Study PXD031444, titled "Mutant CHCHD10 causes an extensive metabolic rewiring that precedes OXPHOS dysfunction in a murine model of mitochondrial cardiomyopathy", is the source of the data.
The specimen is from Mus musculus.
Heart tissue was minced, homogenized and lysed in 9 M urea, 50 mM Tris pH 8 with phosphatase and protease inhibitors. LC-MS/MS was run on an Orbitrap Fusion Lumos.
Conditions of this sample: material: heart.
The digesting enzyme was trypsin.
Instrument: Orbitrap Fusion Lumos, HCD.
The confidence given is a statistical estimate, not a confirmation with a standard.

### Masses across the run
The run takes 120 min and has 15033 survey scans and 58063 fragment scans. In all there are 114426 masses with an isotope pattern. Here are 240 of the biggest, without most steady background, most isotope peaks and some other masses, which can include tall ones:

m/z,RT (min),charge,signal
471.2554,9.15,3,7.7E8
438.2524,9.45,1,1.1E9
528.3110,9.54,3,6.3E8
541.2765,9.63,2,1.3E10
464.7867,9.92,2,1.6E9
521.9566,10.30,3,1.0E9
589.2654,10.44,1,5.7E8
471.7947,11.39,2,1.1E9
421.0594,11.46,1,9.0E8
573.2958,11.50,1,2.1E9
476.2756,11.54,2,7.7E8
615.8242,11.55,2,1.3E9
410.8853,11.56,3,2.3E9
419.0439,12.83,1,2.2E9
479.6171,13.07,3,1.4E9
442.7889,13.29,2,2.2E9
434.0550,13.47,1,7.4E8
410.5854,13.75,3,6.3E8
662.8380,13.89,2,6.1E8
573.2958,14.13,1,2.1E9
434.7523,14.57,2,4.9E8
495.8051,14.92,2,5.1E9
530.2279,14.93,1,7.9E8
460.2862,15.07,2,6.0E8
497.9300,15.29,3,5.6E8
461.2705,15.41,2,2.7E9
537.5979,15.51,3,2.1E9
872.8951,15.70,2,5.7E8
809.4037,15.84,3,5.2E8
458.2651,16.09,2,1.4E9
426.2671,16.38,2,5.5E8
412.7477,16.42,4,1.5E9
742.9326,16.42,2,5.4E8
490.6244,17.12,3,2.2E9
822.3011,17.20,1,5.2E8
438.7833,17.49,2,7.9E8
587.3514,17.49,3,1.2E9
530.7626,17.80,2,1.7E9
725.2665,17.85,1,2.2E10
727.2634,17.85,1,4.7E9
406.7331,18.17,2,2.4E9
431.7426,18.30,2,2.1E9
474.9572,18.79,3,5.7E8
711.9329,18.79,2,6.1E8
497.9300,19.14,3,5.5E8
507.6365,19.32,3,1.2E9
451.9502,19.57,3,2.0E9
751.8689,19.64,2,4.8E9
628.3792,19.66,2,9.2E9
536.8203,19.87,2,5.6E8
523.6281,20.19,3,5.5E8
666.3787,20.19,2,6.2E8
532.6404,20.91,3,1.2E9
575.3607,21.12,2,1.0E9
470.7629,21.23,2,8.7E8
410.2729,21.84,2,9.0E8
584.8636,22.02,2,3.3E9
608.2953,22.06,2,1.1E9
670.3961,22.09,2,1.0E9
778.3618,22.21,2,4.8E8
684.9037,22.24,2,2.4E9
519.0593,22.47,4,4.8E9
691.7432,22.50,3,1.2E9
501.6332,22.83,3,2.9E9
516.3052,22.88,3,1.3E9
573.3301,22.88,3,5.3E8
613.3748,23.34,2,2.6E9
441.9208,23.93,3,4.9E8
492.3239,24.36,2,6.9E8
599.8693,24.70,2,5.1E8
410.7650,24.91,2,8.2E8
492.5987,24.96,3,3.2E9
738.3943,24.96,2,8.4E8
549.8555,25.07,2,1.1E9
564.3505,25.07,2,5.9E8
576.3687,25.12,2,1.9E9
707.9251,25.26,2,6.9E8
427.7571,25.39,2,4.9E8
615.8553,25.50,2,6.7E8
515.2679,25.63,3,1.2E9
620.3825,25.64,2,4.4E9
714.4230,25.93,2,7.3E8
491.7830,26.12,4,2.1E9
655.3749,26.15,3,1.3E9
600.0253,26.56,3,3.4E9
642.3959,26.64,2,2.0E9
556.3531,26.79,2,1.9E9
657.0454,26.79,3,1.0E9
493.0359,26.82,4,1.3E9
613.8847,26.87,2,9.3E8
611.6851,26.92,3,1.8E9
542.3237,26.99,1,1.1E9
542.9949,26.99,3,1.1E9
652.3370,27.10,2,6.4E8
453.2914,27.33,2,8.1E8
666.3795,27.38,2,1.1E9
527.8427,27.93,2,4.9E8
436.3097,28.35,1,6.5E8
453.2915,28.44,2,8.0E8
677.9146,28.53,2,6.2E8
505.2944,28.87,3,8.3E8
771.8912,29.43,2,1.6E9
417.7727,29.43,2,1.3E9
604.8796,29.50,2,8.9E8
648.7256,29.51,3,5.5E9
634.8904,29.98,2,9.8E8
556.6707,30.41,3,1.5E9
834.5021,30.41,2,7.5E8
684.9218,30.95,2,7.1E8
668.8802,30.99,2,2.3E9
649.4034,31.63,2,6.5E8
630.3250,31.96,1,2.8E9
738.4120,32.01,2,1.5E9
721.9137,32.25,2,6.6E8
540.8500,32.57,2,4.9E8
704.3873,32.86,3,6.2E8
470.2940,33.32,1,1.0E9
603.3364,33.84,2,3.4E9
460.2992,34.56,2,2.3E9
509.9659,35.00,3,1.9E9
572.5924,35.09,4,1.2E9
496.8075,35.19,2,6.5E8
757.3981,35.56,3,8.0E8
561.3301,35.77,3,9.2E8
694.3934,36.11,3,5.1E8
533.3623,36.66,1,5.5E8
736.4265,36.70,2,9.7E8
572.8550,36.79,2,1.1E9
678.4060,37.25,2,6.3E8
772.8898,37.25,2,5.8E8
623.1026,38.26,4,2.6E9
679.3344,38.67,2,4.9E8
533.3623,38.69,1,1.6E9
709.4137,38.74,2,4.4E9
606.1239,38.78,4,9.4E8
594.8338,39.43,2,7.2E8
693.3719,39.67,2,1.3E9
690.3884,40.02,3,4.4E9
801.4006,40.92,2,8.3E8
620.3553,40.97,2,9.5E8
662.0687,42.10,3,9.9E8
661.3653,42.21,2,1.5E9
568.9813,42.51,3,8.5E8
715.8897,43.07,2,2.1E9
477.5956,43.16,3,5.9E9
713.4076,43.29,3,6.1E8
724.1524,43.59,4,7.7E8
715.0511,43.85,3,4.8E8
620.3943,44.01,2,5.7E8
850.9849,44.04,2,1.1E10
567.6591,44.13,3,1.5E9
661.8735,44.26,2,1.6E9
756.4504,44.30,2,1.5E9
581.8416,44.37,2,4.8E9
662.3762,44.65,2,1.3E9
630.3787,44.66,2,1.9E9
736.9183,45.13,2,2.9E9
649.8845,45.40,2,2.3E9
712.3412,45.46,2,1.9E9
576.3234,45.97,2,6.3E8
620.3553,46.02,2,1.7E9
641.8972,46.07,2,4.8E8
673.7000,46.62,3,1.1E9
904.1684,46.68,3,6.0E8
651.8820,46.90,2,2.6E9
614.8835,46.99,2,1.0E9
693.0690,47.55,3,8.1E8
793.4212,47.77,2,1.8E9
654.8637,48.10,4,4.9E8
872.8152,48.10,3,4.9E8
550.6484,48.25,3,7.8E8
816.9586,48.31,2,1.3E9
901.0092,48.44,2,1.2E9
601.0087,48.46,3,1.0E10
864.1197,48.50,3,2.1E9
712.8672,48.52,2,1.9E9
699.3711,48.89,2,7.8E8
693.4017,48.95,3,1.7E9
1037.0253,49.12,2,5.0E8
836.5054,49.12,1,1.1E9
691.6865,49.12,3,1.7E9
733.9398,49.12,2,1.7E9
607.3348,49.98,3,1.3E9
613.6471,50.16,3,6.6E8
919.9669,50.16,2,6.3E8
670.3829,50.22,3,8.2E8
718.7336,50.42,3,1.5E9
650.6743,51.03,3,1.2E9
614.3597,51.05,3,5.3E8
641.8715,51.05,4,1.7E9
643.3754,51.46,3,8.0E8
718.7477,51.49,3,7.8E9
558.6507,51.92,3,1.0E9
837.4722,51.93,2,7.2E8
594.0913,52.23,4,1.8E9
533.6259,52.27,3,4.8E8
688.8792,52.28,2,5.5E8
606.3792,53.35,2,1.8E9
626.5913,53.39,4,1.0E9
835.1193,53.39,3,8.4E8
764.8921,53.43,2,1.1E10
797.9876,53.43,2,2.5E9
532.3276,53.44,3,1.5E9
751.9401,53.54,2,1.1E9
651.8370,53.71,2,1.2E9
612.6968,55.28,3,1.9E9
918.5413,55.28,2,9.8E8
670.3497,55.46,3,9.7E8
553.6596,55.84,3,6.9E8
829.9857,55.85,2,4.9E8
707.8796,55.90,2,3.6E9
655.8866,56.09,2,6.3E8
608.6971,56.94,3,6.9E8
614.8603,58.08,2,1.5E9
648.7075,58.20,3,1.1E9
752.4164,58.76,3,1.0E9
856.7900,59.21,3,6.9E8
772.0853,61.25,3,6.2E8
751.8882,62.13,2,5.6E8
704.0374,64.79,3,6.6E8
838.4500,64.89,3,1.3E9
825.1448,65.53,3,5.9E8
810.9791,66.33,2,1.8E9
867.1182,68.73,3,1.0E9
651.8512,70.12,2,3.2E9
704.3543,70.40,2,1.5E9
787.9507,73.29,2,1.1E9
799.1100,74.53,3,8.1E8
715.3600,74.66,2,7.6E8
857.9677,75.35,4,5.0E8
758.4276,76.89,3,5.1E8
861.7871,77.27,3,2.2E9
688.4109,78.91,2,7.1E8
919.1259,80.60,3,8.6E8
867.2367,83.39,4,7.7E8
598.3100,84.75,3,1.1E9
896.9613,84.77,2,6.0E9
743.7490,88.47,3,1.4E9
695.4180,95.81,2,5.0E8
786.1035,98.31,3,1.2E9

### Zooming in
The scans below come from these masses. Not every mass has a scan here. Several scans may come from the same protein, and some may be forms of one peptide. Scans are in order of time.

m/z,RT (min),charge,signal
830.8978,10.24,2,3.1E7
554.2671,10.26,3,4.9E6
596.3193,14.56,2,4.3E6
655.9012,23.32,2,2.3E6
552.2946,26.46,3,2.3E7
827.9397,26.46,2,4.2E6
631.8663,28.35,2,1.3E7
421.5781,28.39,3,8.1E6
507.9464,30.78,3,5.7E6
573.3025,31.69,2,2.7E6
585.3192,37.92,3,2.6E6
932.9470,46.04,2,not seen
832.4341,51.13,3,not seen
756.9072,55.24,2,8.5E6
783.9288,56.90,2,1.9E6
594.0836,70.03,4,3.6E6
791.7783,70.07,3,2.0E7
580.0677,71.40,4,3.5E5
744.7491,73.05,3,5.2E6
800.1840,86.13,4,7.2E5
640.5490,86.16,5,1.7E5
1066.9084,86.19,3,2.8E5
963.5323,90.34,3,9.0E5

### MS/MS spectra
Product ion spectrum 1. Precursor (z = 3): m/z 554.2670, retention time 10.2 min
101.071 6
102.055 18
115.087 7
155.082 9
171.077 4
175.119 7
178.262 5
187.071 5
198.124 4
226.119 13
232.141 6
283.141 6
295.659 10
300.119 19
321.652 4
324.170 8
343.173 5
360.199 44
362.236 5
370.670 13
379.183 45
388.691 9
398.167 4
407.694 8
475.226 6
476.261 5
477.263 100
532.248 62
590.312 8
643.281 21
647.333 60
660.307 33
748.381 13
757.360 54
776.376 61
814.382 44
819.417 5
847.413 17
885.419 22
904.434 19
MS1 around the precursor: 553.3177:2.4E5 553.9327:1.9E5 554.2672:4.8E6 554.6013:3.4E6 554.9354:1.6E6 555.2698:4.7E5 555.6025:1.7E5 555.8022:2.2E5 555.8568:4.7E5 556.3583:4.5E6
Candidates, best first:
* (tmtpro)-GDP(ox)GEAGPQGDQGR, probability 90%
Fragment ions:
y1 175.119
y2 232.141
y3 360.199
y4 475.226
y5 532.248
y6 660.307
y7 757.360
y7^2 379.183
y8 814.382
y8^2 407.694
y9 885.419
b1 362.236
b2 477.263
b3 590.312
b4 647.333
b5 776.376
b6 847.413
b7 904.434
y3-17 343.173
y6-17 643.281
y6-18^2 321.652
y7-17^2 370.670
a5 748.381
a6 819.417
int(GP) 155.082
int(P(ox)G) 171.077
int(GE) 187.071
int(PQ-28) 198.124
int(PQ) 226.119
int(GPQ) 283.141
int(P(ox)GE) 300.119
int(PQGD) 398.167
Q immonium 101.071
E immonium 102.055

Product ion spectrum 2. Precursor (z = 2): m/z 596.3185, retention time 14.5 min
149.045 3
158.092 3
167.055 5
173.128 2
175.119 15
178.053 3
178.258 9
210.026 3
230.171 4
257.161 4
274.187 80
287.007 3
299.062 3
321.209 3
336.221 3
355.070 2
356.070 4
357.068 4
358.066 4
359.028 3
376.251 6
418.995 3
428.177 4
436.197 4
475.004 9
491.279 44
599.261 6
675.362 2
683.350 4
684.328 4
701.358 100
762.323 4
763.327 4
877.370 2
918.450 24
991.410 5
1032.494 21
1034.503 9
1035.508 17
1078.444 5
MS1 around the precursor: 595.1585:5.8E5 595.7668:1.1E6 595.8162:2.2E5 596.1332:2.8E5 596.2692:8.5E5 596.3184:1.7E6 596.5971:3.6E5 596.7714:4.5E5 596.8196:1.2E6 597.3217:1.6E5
Candidates, best first:
* (tmtpro)-ADPSQDVR, probability 99%
Fragment ions:
y1 175.119
y2 274.187
y6 701.358
b1 376.251
b2 491.279
b4 675.362
b6 918.450
y1-17 158.092
y2-17 257.161
y6-18 683.350
y6-17 684.328
int(DPSQ) 428.177

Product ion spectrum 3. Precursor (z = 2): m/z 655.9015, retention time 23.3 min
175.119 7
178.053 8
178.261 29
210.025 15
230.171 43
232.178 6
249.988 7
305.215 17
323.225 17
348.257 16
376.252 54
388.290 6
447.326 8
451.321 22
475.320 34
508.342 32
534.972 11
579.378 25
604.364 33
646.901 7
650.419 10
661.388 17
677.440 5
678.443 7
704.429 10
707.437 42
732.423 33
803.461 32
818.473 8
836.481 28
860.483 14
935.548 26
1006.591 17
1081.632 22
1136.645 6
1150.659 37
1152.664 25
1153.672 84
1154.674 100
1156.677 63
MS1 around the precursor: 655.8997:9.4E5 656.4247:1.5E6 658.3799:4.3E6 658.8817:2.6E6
Candidates, best first:
* (tmtpro)-AVEGAAGK(tmtpro), probability 99%
Fragment ions:
y1 451.321
y2 508.342
y3 579.378
y4 650.419
y5 707.437
y6 836.481
y7 935.548
b1 376.252
b2 475.320
b3 604.364
b4 661.388
b5 732.423
b6 803.461
b7 860.483
y6-18 818.473
a1 348.257
a2 447.326
a5 704.429
parent-18^2 646.901
intact tag 305.215

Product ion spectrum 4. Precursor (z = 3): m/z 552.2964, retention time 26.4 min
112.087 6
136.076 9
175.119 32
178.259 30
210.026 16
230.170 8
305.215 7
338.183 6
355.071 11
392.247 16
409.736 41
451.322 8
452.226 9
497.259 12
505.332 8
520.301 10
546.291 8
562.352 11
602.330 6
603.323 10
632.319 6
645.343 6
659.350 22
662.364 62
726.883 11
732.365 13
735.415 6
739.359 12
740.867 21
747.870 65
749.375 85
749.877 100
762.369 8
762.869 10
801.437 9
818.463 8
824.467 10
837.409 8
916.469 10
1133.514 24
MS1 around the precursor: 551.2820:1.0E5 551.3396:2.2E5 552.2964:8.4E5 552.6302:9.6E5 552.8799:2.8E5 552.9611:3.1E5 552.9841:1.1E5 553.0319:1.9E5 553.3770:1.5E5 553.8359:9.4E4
Candidates, best first:
* (tmtpro)-SIGC(cam)DRPINYR, probability 99%
Fragment ions:
y1 175.119
y2 338.183
y3 452.226
y5 662.364
y6 818.463
y6^2 409.736
y10^2 632.319
b1 392.247
b2 505.332
b3 562.352
b5 837.409
b6^2 497.259
b8^2 602.330
b9^2 659.350
y6-17 801.437
y7-17 916.469
y9-17 1133.514
b10-17^2 732.365
parent-18^3 546.291
R-17 immonium 112.087
Y immonium 136.076
intact tag 305.215

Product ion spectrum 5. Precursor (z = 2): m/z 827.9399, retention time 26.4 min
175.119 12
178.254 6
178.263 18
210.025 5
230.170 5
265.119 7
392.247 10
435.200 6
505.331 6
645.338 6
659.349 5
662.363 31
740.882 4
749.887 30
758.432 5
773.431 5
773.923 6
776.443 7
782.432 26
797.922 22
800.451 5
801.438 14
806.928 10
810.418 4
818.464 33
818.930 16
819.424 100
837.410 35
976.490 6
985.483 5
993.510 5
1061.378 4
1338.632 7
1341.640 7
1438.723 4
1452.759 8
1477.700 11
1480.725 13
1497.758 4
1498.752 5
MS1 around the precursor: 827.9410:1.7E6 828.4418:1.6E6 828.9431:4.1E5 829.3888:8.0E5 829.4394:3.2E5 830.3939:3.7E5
Same neutral mass as scan 4, in a different charge state and at about the same time. Recurring here: that scan's b1, b2, b5, b9^2, y1, y5 and y6.
Candidates, best first:
* (tmtpro)-SIGC(cam)DRPINYR, probability 99%
Fragment ions:
y1 175.119
y5 662.363
y6 818.464
b1 392.247
b2 505.331
b5 837.410
b6 993.510
b9^2 659.349
b10^2 740.882
y3-17 435.200
y5-17 645.338
y6-17 801.438
b6-17 976.490
parent-18^2 818.930
parent-17^2 819.424

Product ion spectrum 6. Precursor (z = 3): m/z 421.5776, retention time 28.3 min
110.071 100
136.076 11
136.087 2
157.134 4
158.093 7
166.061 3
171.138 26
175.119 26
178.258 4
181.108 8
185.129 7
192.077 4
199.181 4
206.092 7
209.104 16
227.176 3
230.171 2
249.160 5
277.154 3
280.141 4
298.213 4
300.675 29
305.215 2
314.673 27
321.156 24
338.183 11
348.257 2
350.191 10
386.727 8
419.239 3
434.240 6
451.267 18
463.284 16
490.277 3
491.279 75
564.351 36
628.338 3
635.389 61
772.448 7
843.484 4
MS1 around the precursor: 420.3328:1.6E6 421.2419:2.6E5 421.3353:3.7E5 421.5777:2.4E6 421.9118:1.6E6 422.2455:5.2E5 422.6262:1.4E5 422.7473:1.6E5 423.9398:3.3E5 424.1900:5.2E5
Candidates, best first:
* (tmtpro)-DAHALIYR, probability 99%
Fragment ions:
y1 175.119
y2 338.183
y3 451.267
y4 564.351
y5 635.389
y6 772.448
y6^2 386.727
y7 843.484
b2 491.279
b3 628.338
b3^2 314.673
b4^2 350.191
y1-17 158.093
y2-17 321.156
y3-17 434.240
a2 463.284
int(AL-28) 157.134
int(AH-28) 181.108
int(AL) 185.129
int(LI-28) 199.181
int(AH) 209.104
int(LI) 227.176
int(IY-28) 249.160
int(IY) 277.154
int(AHA) 280.141
int(ALI) 298.213
H immonium 110.071
Y immonium 136.076
intact tag 305.215

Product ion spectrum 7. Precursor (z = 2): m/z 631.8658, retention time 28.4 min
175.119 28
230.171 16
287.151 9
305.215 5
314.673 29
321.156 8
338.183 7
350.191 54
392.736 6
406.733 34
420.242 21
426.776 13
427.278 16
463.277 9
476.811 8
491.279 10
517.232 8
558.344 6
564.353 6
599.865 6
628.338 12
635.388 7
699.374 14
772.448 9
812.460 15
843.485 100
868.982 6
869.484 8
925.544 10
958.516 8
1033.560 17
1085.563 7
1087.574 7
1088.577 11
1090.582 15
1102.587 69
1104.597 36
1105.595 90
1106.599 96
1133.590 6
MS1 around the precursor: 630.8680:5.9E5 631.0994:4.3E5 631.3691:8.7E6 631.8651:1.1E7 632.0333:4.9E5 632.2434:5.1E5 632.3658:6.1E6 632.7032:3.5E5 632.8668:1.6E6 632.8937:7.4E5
Same neutral mass as scan 6, at another charge and at about the same time. Recurring here: that scan's b3, b4^2, y1, y2, y4, y5, y6 and y7.
Candidates, best first:
* (tmtpro)-DAHALIYR, probability 99%
Fragment ions:
y1 175.119
y2 338.183
y4 564.353
y5 635.388
y6 772.448
y7 843.485
b1 420.242
b2 491.279
b3 628.338
b4 699.374
b4^2 350.191
b5 812.460
b5^2 406.733
b6 925.544
b6^2 463.277
y2-17 321.156
intact tag 305.215

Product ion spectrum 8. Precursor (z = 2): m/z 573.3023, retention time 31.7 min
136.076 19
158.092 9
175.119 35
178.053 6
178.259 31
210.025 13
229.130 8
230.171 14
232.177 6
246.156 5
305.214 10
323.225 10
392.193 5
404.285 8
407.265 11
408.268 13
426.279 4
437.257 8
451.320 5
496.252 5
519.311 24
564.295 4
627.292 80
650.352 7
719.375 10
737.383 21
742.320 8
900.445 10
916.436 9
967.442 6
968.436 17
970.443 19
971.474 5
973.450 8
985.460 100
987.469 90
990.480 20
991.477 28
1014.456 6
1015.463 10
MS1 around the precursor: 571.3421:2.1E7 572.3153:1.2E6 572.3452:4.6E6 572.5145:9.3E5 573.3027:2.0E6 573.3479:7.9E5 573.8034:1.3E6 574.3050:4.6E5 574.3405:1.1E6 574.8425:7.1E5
Candidates, best first:
* (tmtpro)-VDMSYAR, probability 99%
Fragment ions:
y1 175.119
y2 246.156
y4 496.252
y5 627.292
y6 742.320
b1 404.285
b2 519.311
b3 650.352
b4 737.383
b5 900.445
y1-17 158.092
y2-17 229.130
y3-17 392.193
b4-18 719.375
parent-18^2 564.295
Y immonium 136.076
intact tag 305.214

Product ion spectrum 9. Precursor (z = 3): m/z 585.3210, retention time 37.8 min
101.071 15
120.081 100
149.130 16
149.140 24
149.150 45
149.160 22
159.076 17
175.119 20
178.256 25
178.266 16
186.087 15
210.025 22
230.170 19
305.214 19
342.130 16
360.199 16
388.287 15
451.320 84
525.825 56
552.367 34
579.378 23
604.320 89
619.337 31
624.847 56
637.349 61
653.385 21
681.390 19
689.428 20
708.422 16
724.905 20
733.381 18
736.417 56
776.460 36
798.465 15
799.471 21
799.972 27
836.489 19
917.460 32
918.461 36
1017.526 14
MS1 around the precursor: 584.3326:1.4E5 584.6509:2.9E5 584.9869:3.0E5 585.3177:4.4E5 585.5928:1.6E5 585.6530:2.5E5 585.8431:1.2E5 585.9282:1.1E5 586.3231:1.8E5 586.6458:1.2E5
Candidates, best first:
* TGFSLGSTVQSHTK(tmtpro), probability 99%
Fragment ions:
y1 451.320
y2 552.367
y3 689.428
y4 776.460
y9^2 624.847
y10^2 681.390
y11^2 724.905
b2 159.076
Q immonium 101.071
F immonium 120.081
intact tag 305.214

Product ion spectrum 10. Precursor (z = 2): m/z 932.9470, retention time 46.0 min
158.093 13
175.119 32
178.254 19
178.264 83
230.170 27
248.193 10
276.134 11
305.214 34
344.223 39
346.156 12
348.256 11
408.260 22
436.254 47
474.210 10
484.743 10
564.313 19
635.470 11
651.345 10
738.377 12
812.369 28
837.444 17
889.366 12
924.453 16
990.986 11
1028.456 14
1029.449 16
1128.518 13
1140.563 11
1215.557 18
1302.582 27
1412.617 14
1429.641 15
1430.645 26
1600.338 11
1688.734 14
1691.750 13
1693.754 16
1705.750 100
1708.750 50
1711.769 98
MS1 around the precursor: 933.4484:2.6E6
Candidates, best first:
* (tmtpro)-MQSSVSESSFQMGR, probability 99%
Fragment ions:
y1 175.119
y7 812.369
y9 1028.456
y13 1429.641
b1 436.254
b2 564.313
b3 651.345
b4 738.377
b5 837.444
b8 1140.563
y1-17 158.093
y3-17 346.156
y4-17 474.210
y13-17 1412.617
a1 408.260
intact tag 305.214
y13 13C 1430.645

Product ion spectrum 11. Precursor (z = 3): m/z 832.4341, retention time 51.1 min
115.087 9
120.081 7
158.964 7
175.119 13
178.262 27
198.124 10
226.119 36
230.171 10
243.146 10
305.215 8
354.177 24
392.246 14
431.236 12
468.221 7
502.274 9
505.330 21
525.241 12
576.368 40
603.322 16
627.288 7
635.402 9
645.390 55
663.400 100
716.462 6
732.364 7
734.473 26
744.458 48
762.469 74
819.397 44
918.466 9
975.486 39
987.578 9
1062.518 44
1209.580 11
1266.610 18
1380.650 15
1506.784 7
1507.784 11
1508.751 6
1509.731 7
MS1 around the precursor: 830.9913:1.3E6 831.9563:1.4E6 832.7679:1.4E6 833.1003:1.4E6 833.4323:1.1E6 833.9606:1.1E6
Candidates, best first:
* (tmtpro)-SLASVPQQNGFSGVSETAGAQR, probability 99%
Fragment ions:
y1 175.119
y4 431.236
y5 502.274
y6 603.322
y7 732.364
y8 819.397
y9 918.466
y10 975.486
y11 1062.518
y12 1209.580
y13 1266.610
y14 1380.650
b1 392.246
b2 505.330
b3 576.368
b4 663.400
b5 762.469
b7 987.578
b4-18 645.390
b5-18 744.458
a4 635.402
a5 734.473
int(PQ-28) 198.124
int(PQ) 226.119
int(PQQ) 354.177
int(PQQN) 468.221
int(PQQNG) 525.241
F immonium 120.081
intact tag 305.215

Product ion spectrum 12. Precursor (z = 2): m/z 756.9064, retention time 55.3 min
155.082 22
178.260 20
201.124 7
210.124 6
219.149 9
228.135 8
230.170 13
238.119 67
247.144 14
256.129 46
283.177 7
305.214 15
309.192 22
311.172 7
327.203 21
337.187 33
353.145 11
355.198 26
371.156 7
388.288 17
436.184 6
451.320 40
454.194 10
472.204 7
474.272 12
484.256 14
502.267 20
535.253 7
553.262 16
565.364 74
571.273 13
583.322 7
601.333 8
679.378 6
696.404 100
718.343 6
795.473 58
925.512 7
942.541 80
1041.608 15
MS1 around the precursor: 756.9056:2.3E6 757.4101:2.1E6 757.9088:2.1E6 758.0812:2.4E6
Candidates, best first:
* TDPGTVFVMNK(tmtpro), probability 99%
Fragment ions:
y1 451.320
y2 565.364
y3 696.404
y4 795.473
y5 942.541
y6 1041.608
b4 371.156
b5 472.204
b6 571.273
b7 718.343
y3-17 679.378
y5-17 925.512
b4-18 353.145
b5-18 454.194
b6-18 553.262
int(PG) 155.082
int(TV) 201.124
int(VF-28) 219.149
int(PGT-18) 238.119
int(VF) 247.144
int(PGT) 256.129
int(PGTV) 355.198
int(PGTVF) 502.267
int(PGTVFV) 601.333
intact tag 305.214

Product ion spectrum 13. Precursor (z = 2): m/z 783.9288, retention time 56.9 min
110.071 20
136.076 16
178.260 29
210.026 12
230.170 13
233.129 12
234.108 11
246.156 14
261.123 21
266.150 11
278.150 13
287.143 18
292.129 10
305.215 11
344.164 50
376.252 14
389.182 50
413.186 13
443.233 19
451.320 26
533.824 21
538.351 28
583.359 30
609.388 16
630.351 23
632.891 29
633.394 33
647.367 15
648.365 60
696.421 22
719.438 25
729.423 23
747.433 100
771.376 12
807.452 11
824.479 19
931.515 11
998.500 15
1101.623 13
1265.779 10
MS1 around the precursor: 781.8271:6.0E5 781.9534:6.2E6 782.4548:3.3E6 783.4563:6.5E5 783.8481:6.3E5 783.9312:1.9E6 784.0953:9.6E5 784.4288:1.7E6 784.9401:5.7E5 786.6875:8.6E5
Candidates, best first:
* (ac)-MIGVNSVQSASK(tmtpro), probability 99%
Fragment ions:
y1 451.320
y2 538.351
y3 609.388
y4 696.421
y5 824.479
b2 287.143
b3 344.164
b4 443.233
y5-17 807.452
intact tag 305.215

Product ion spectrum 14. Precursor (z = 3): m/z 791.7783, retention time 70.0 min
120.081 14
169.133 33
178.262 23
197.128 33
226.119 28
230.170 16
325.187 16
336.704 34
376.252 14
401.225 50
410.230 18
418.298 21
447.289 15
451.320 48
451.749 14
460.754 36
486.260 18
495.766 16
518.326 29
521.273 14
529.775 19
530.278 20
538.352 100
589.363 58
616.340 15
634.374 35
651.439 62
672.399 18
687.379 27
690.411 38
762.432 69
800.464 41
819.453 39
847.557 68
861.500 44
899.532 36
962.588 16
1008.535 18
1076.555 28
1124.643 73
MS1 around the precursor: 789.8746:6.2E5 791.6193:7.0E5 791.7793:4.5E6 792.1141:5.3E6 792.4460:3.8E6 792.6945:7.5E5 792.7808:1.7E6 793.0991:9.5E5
Candidates, best first:
* (tmtpro)-AAAATETSSVFADPVISK(tmtpro), probability 99%
Fragment ions:
y1 451.320
y2 538.352
y3 651.439
y5 847.557
y6 962.588
b1 376.252
b2 447.289
b3 518.326
b4 589.363
b5 690.411
b6 819.453
b5-18 672.399
b9-18 1076.555
int(PV-28) 169.133
int(PV) 197.128
F immonium 120.081
Probably co-isolated: (tmtpro)-LTDQVM(ox)QNPQVLAALQER (3+), giving y5 616.340, b3 634.374, y6 687.379, b4 762.432, y7 800.464, b5 861.500, y8 899.532, b6 1008.535, y10 1124.643

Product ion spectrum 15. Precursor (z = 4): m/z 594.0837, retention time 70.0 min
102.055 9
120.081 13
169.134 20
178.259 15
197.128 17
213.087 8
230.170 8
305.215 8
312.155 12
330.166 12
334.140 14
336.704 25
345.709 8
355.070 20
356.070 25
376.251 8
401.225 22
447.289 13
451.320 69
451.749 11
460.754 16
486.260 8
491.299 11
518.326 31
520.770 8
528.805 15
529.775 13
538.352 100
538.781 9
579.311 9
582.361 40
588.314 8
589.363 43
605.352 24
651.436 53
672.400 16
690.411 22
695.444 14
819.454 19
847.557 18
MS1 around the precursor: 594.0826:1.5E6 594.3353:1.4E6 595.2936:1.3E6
Same neutral mass as scan 14, at another charge and at about the same time. Recurring here: that scan's b3, b4, b5, b6, y1, y2, y3 and y5.
Candidates, best first:
* (tmtpro)-AAAATETSSVFADPVISK(tmtpro), probability 99%
Fragment ions:
y1 451.320
y2 538.352
y3 651.436
y5 847.557
b1 376.251
b2 447.289
b3 518.326
b4 589.363
b5 690.411
b6 819.454
b5-18 672.400
int(PV-28) 169.134
int(PV) 197.128
int(DP) 213.087
int(DPV) 312.155
int(FAD) 334.140
E immonium 102.055
F immonium 120.081
intact tag 305.215

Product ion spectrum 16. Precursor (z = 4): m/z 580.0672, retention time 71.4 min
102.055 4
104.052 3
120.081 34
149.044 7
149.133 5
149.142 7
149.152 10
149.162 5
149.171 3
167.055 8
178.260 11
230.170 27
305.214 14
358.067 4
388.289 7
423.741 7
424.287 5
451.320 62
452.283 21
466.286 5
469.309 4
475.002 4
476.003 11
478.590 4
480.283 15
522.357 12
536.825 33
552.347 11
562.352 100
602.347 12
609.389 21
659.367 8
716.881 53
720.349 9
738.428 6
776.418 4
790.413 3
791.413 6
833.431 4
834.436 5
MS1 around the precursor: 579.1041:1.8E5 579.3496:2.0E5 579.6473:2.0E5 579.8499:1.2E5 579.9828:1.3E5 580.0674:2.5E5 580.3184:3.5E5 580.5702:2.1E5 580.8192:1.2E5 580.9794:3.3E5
Candidates, best first:
* (tmtpro)-RGEAQLLMNDFESAK(tmtpro), probability 99%
Fragment ions:
y1 451.320
y2 522.357
y3 609.389
y4 738.428
b5^2 423.741
b6^2 480.283
b7^2 536.825
b8^2 602.347
b9^2 659.367
b10^2 716.881
b11^2 790.413
y11-18^2 791.413
E immonium 102.055
M immonium 104.052
F immonium 120.081
intact tag 305.214

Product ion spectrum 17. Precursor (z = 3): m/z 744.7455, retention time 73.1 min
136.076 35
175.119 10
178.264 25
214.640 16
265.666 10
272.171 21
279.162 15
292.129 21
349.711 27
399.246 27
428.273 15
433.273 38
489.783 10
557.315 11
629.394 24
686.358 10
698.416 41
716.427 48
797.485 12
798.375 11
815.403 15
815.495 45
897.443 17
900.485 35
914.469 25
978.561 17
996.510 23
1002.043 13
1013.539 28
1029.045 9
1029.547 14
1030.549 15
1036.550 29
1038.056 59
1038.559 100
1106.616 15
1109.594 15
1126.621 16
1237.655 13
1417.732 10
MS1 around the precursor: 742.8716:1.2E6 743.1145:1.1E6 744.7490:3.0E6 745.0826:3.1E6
Candidates, best first:
* (tmtpro)-GAPVSVYQIVVEEERPR, probability 90%
Fragment ions:
y1 175.119
y2 272.171
y3 428.273
y3^2 214.640
y4 557.315
y4^2 279.162
y5 686.358
y6 815.403
y7 914.469
y8 1013.539
y9 1126.621
y11 1417.732
y15^2 900.485
b2 433.273
b4 629.394
b5 716.427
b6 815.495
b7 978.561
b8 1106.616
y6-17 798.375
y7-17 897.443
y8-17 996.510
y9-17 1109.594
y10-17 1237.655
b5-18 698.416
b6-18 797.485
int(YQ) 292.129
Y immonium 136.076

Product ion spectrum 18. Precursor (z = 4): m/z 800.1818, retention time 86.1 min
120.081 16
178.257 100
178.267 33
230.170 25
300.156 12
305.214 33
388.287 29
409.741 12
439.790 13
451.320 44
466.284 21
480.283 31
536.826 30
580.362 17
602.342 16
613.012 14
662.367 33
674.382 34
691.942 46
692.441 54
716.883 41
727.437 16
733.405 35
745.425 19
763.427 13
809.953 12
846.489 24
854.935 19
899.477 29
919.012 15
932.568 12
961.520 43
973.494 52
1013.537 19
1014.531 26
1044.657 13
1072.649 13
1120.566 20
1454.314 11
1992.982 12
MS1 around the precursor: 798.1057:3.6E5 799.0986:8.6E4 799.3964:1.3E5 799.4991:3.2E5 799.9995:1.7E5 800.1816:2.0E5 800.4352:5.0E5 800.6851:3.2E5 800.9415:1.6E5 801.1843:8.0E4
Compared with scan 16, the neutral mass is about 880.46 Da heavier. Shared peaks include scan 16's b6^2, b7^2, b8^2, b10^2 and y1.
Candidates, best first:
* (tmtpro)-RGEAQLLMNDFESAK(tmtpro)GDFEK(tmtpro), probability 99%
Fragment ions:
y1 451.320
y2 580.362
y3 727.437
y5 899.477
y8^2 745.425
y9^2 809.953
b5 846.489
b6^2 480.283
b7 1072.649
b7^2 536.826
b8^2 602.342
b10^2 716.883
b12^2 854.935
F immonium 120.081
intact tag 305.214

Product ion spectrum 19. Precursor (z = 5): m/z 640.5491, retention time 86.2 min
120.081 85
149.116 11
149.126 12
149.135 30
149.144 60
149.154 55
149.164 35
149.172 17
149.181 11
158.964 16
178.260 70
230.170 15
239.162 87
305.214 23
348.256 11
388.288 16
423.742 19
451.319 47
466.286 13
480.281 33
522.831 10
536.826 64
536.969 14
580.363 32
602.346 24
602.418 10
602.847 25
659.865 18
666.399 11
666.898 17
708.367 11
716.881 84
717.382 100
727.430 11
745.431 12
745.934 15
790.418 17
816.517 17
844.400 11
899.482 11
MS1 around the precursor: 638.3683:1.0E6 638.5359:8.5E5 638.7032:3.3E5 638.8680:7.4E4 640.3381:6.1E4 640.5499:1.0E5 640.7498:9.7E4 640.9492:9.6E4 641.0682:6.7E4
Candidates, best first:
* (tmtpro)-RGEAQLLMNDFESAK(tmtpro)GDFEK(tmtpro) picked at isotope +1, probability 99%
Fragment ions:
y1 451.319
y2 580.363
y3 727.430
y5 899.482
y6^2 666.399
y8^2 745.431
b5^2 423.742
b6^2 480.281
b7^2 536.826
b8^2 602.346
b10^2 716.881
b11^2 790.418
b10-17^2 708.367
F immonium 120.081
intact tag 305.214
b8^2 13C 602.847
y6^2 13C 666.898
b10^2 13C 717.382
y8^2 13C 745.934

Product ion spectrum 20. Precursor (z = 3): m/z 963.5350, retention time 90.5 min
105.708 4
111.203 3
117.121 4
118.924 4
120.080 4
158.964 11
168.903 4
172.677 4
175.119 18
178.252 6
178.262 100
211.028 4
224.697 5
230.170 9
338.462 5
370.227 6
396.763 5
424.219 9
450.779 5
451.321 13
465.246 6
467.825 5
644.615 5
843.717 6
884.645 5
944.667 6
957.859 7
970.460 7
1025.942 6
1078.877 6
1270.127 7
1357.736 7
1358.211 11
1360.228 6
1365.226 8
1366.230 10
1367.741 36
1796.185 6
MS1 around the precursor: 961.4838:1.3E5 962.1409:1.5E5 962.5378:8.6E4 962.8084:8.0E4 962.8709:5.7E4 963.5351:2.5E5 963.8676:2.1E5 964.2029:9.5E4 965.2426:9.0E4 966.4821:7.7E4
Candidates, best first: unknown

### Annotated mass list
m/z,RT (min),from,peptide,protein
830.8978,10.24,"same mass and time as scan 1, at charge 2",(tmtpro)-GDP(ox)GEAGPQGDQGR,Col6a1
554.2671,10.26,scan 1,(tmtpro)-GDP(ox)GEAGPQGDQGR,Col6a1
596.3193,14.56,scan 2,(tmtpro)-ADPSQDVR,Col6a1
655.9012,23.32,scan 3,(tmtpro)-AVEGAAGK(tmtpro),Fkbp5
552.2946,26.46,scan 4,(tmtpro)-SIGC(cam)DRPINYR,Ptgr3
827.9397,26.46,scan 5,(tmtpro)-SIGC(cam)DRPINYR,Ptgr3
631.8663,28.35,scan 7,(tmtpro)-DAHALIYR,Mrpl39
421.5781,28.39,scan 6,(tmtpro)-DAHALIYR,Mrpl39
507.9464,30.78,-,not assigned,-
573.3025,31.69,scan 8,(tmtpro)-VDMSYAR,Ptgr3
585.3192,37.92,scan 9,TGFSLGSTVQSHTK(tmtpro),Gbp2 (or a close relative)
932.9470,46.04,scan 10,(tmtpro)-MQSSVSESSFQMGR,Synpo2
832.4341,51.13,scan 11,(tmtpro)-SLASVPQQNGFSGVSETAGAQR,Synpo2
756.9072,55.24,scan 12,TDPGTVFVMNK(tmtpro),Mrpl39
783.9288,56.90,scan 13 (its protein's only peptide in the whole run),(ac)-MIGVNSVQSASK(tmtpro),Psd3 (rests on one peptide)
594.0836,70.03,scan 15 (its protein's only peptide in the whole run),(tmtpro)-AAAATETSSVFADPVISK(tmtpro),Mrps7 (rests on one peptide)
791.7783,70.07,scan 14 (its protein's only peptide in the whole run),(tmtpro)-AAAATETSSVFADPVISK(tmtpro),Mrps7 (rests on one peptide)
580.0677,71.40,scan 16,(tmtpro)-RGEAQLLMNDFESAK(tmtpro),Fkbp5
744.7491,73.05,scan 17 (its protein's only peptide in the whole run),(tmtpro)-GAPVSVYQIVVEEERPR,Ptprm (rests on one peptide)
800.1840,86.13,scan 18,(tmtpro)-RGEAQLLMNDFESAK(tmtpro)GDFEK(tmtpro),Fkbp5
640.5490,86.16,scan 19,(tmtpro)-RGEAQLLMNDFESAK(tmtpro)GDFEK(tmtpro) picked at isotope +1,Fkbp5
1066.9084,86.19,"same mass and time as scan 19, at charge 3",(tmtpro)-RGEAQLLMNDFESAK(tmtpro)GDFEK(tmtpro) picked at isotope +1,Fkbp5
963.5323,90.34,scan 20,not assigned,-

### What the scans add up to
- Scans 1 and 2: 2 peptides of Collagen alpha-1(VI) chain (Col6a1, Q04857). These scans cover residues 442-455 and 862-869 of its 1025 residues.
- Scans 3, 16, 18 and 19: 3 peptides of Peptidyl-prolyl cis-trans isomerase FKBP5 (Fkbp5, Q64378). These scans cover residues 357-376 and 433-440 of its 456 residues.
- Scans 4, 5 and 8: 2 peptides of Prostaglandin reductase-3 (Ptgr3, Q8BGC4). These scans cover residues 13-19 and 215-225 of its 377 residues.
- Scans 6, 7 and 12: 2 peptides of Large ribosomal subunit protein mL39 (Mrpl39, Q9JKF7). These scans cover residues 70-80 and 202-209 of its 336 residues.
- Scans 10 and 11: 2 peptides of Synaptopodin-2 (Synpo2, Q91YE8). These scans cover residues 538-573 of its 1087 residues.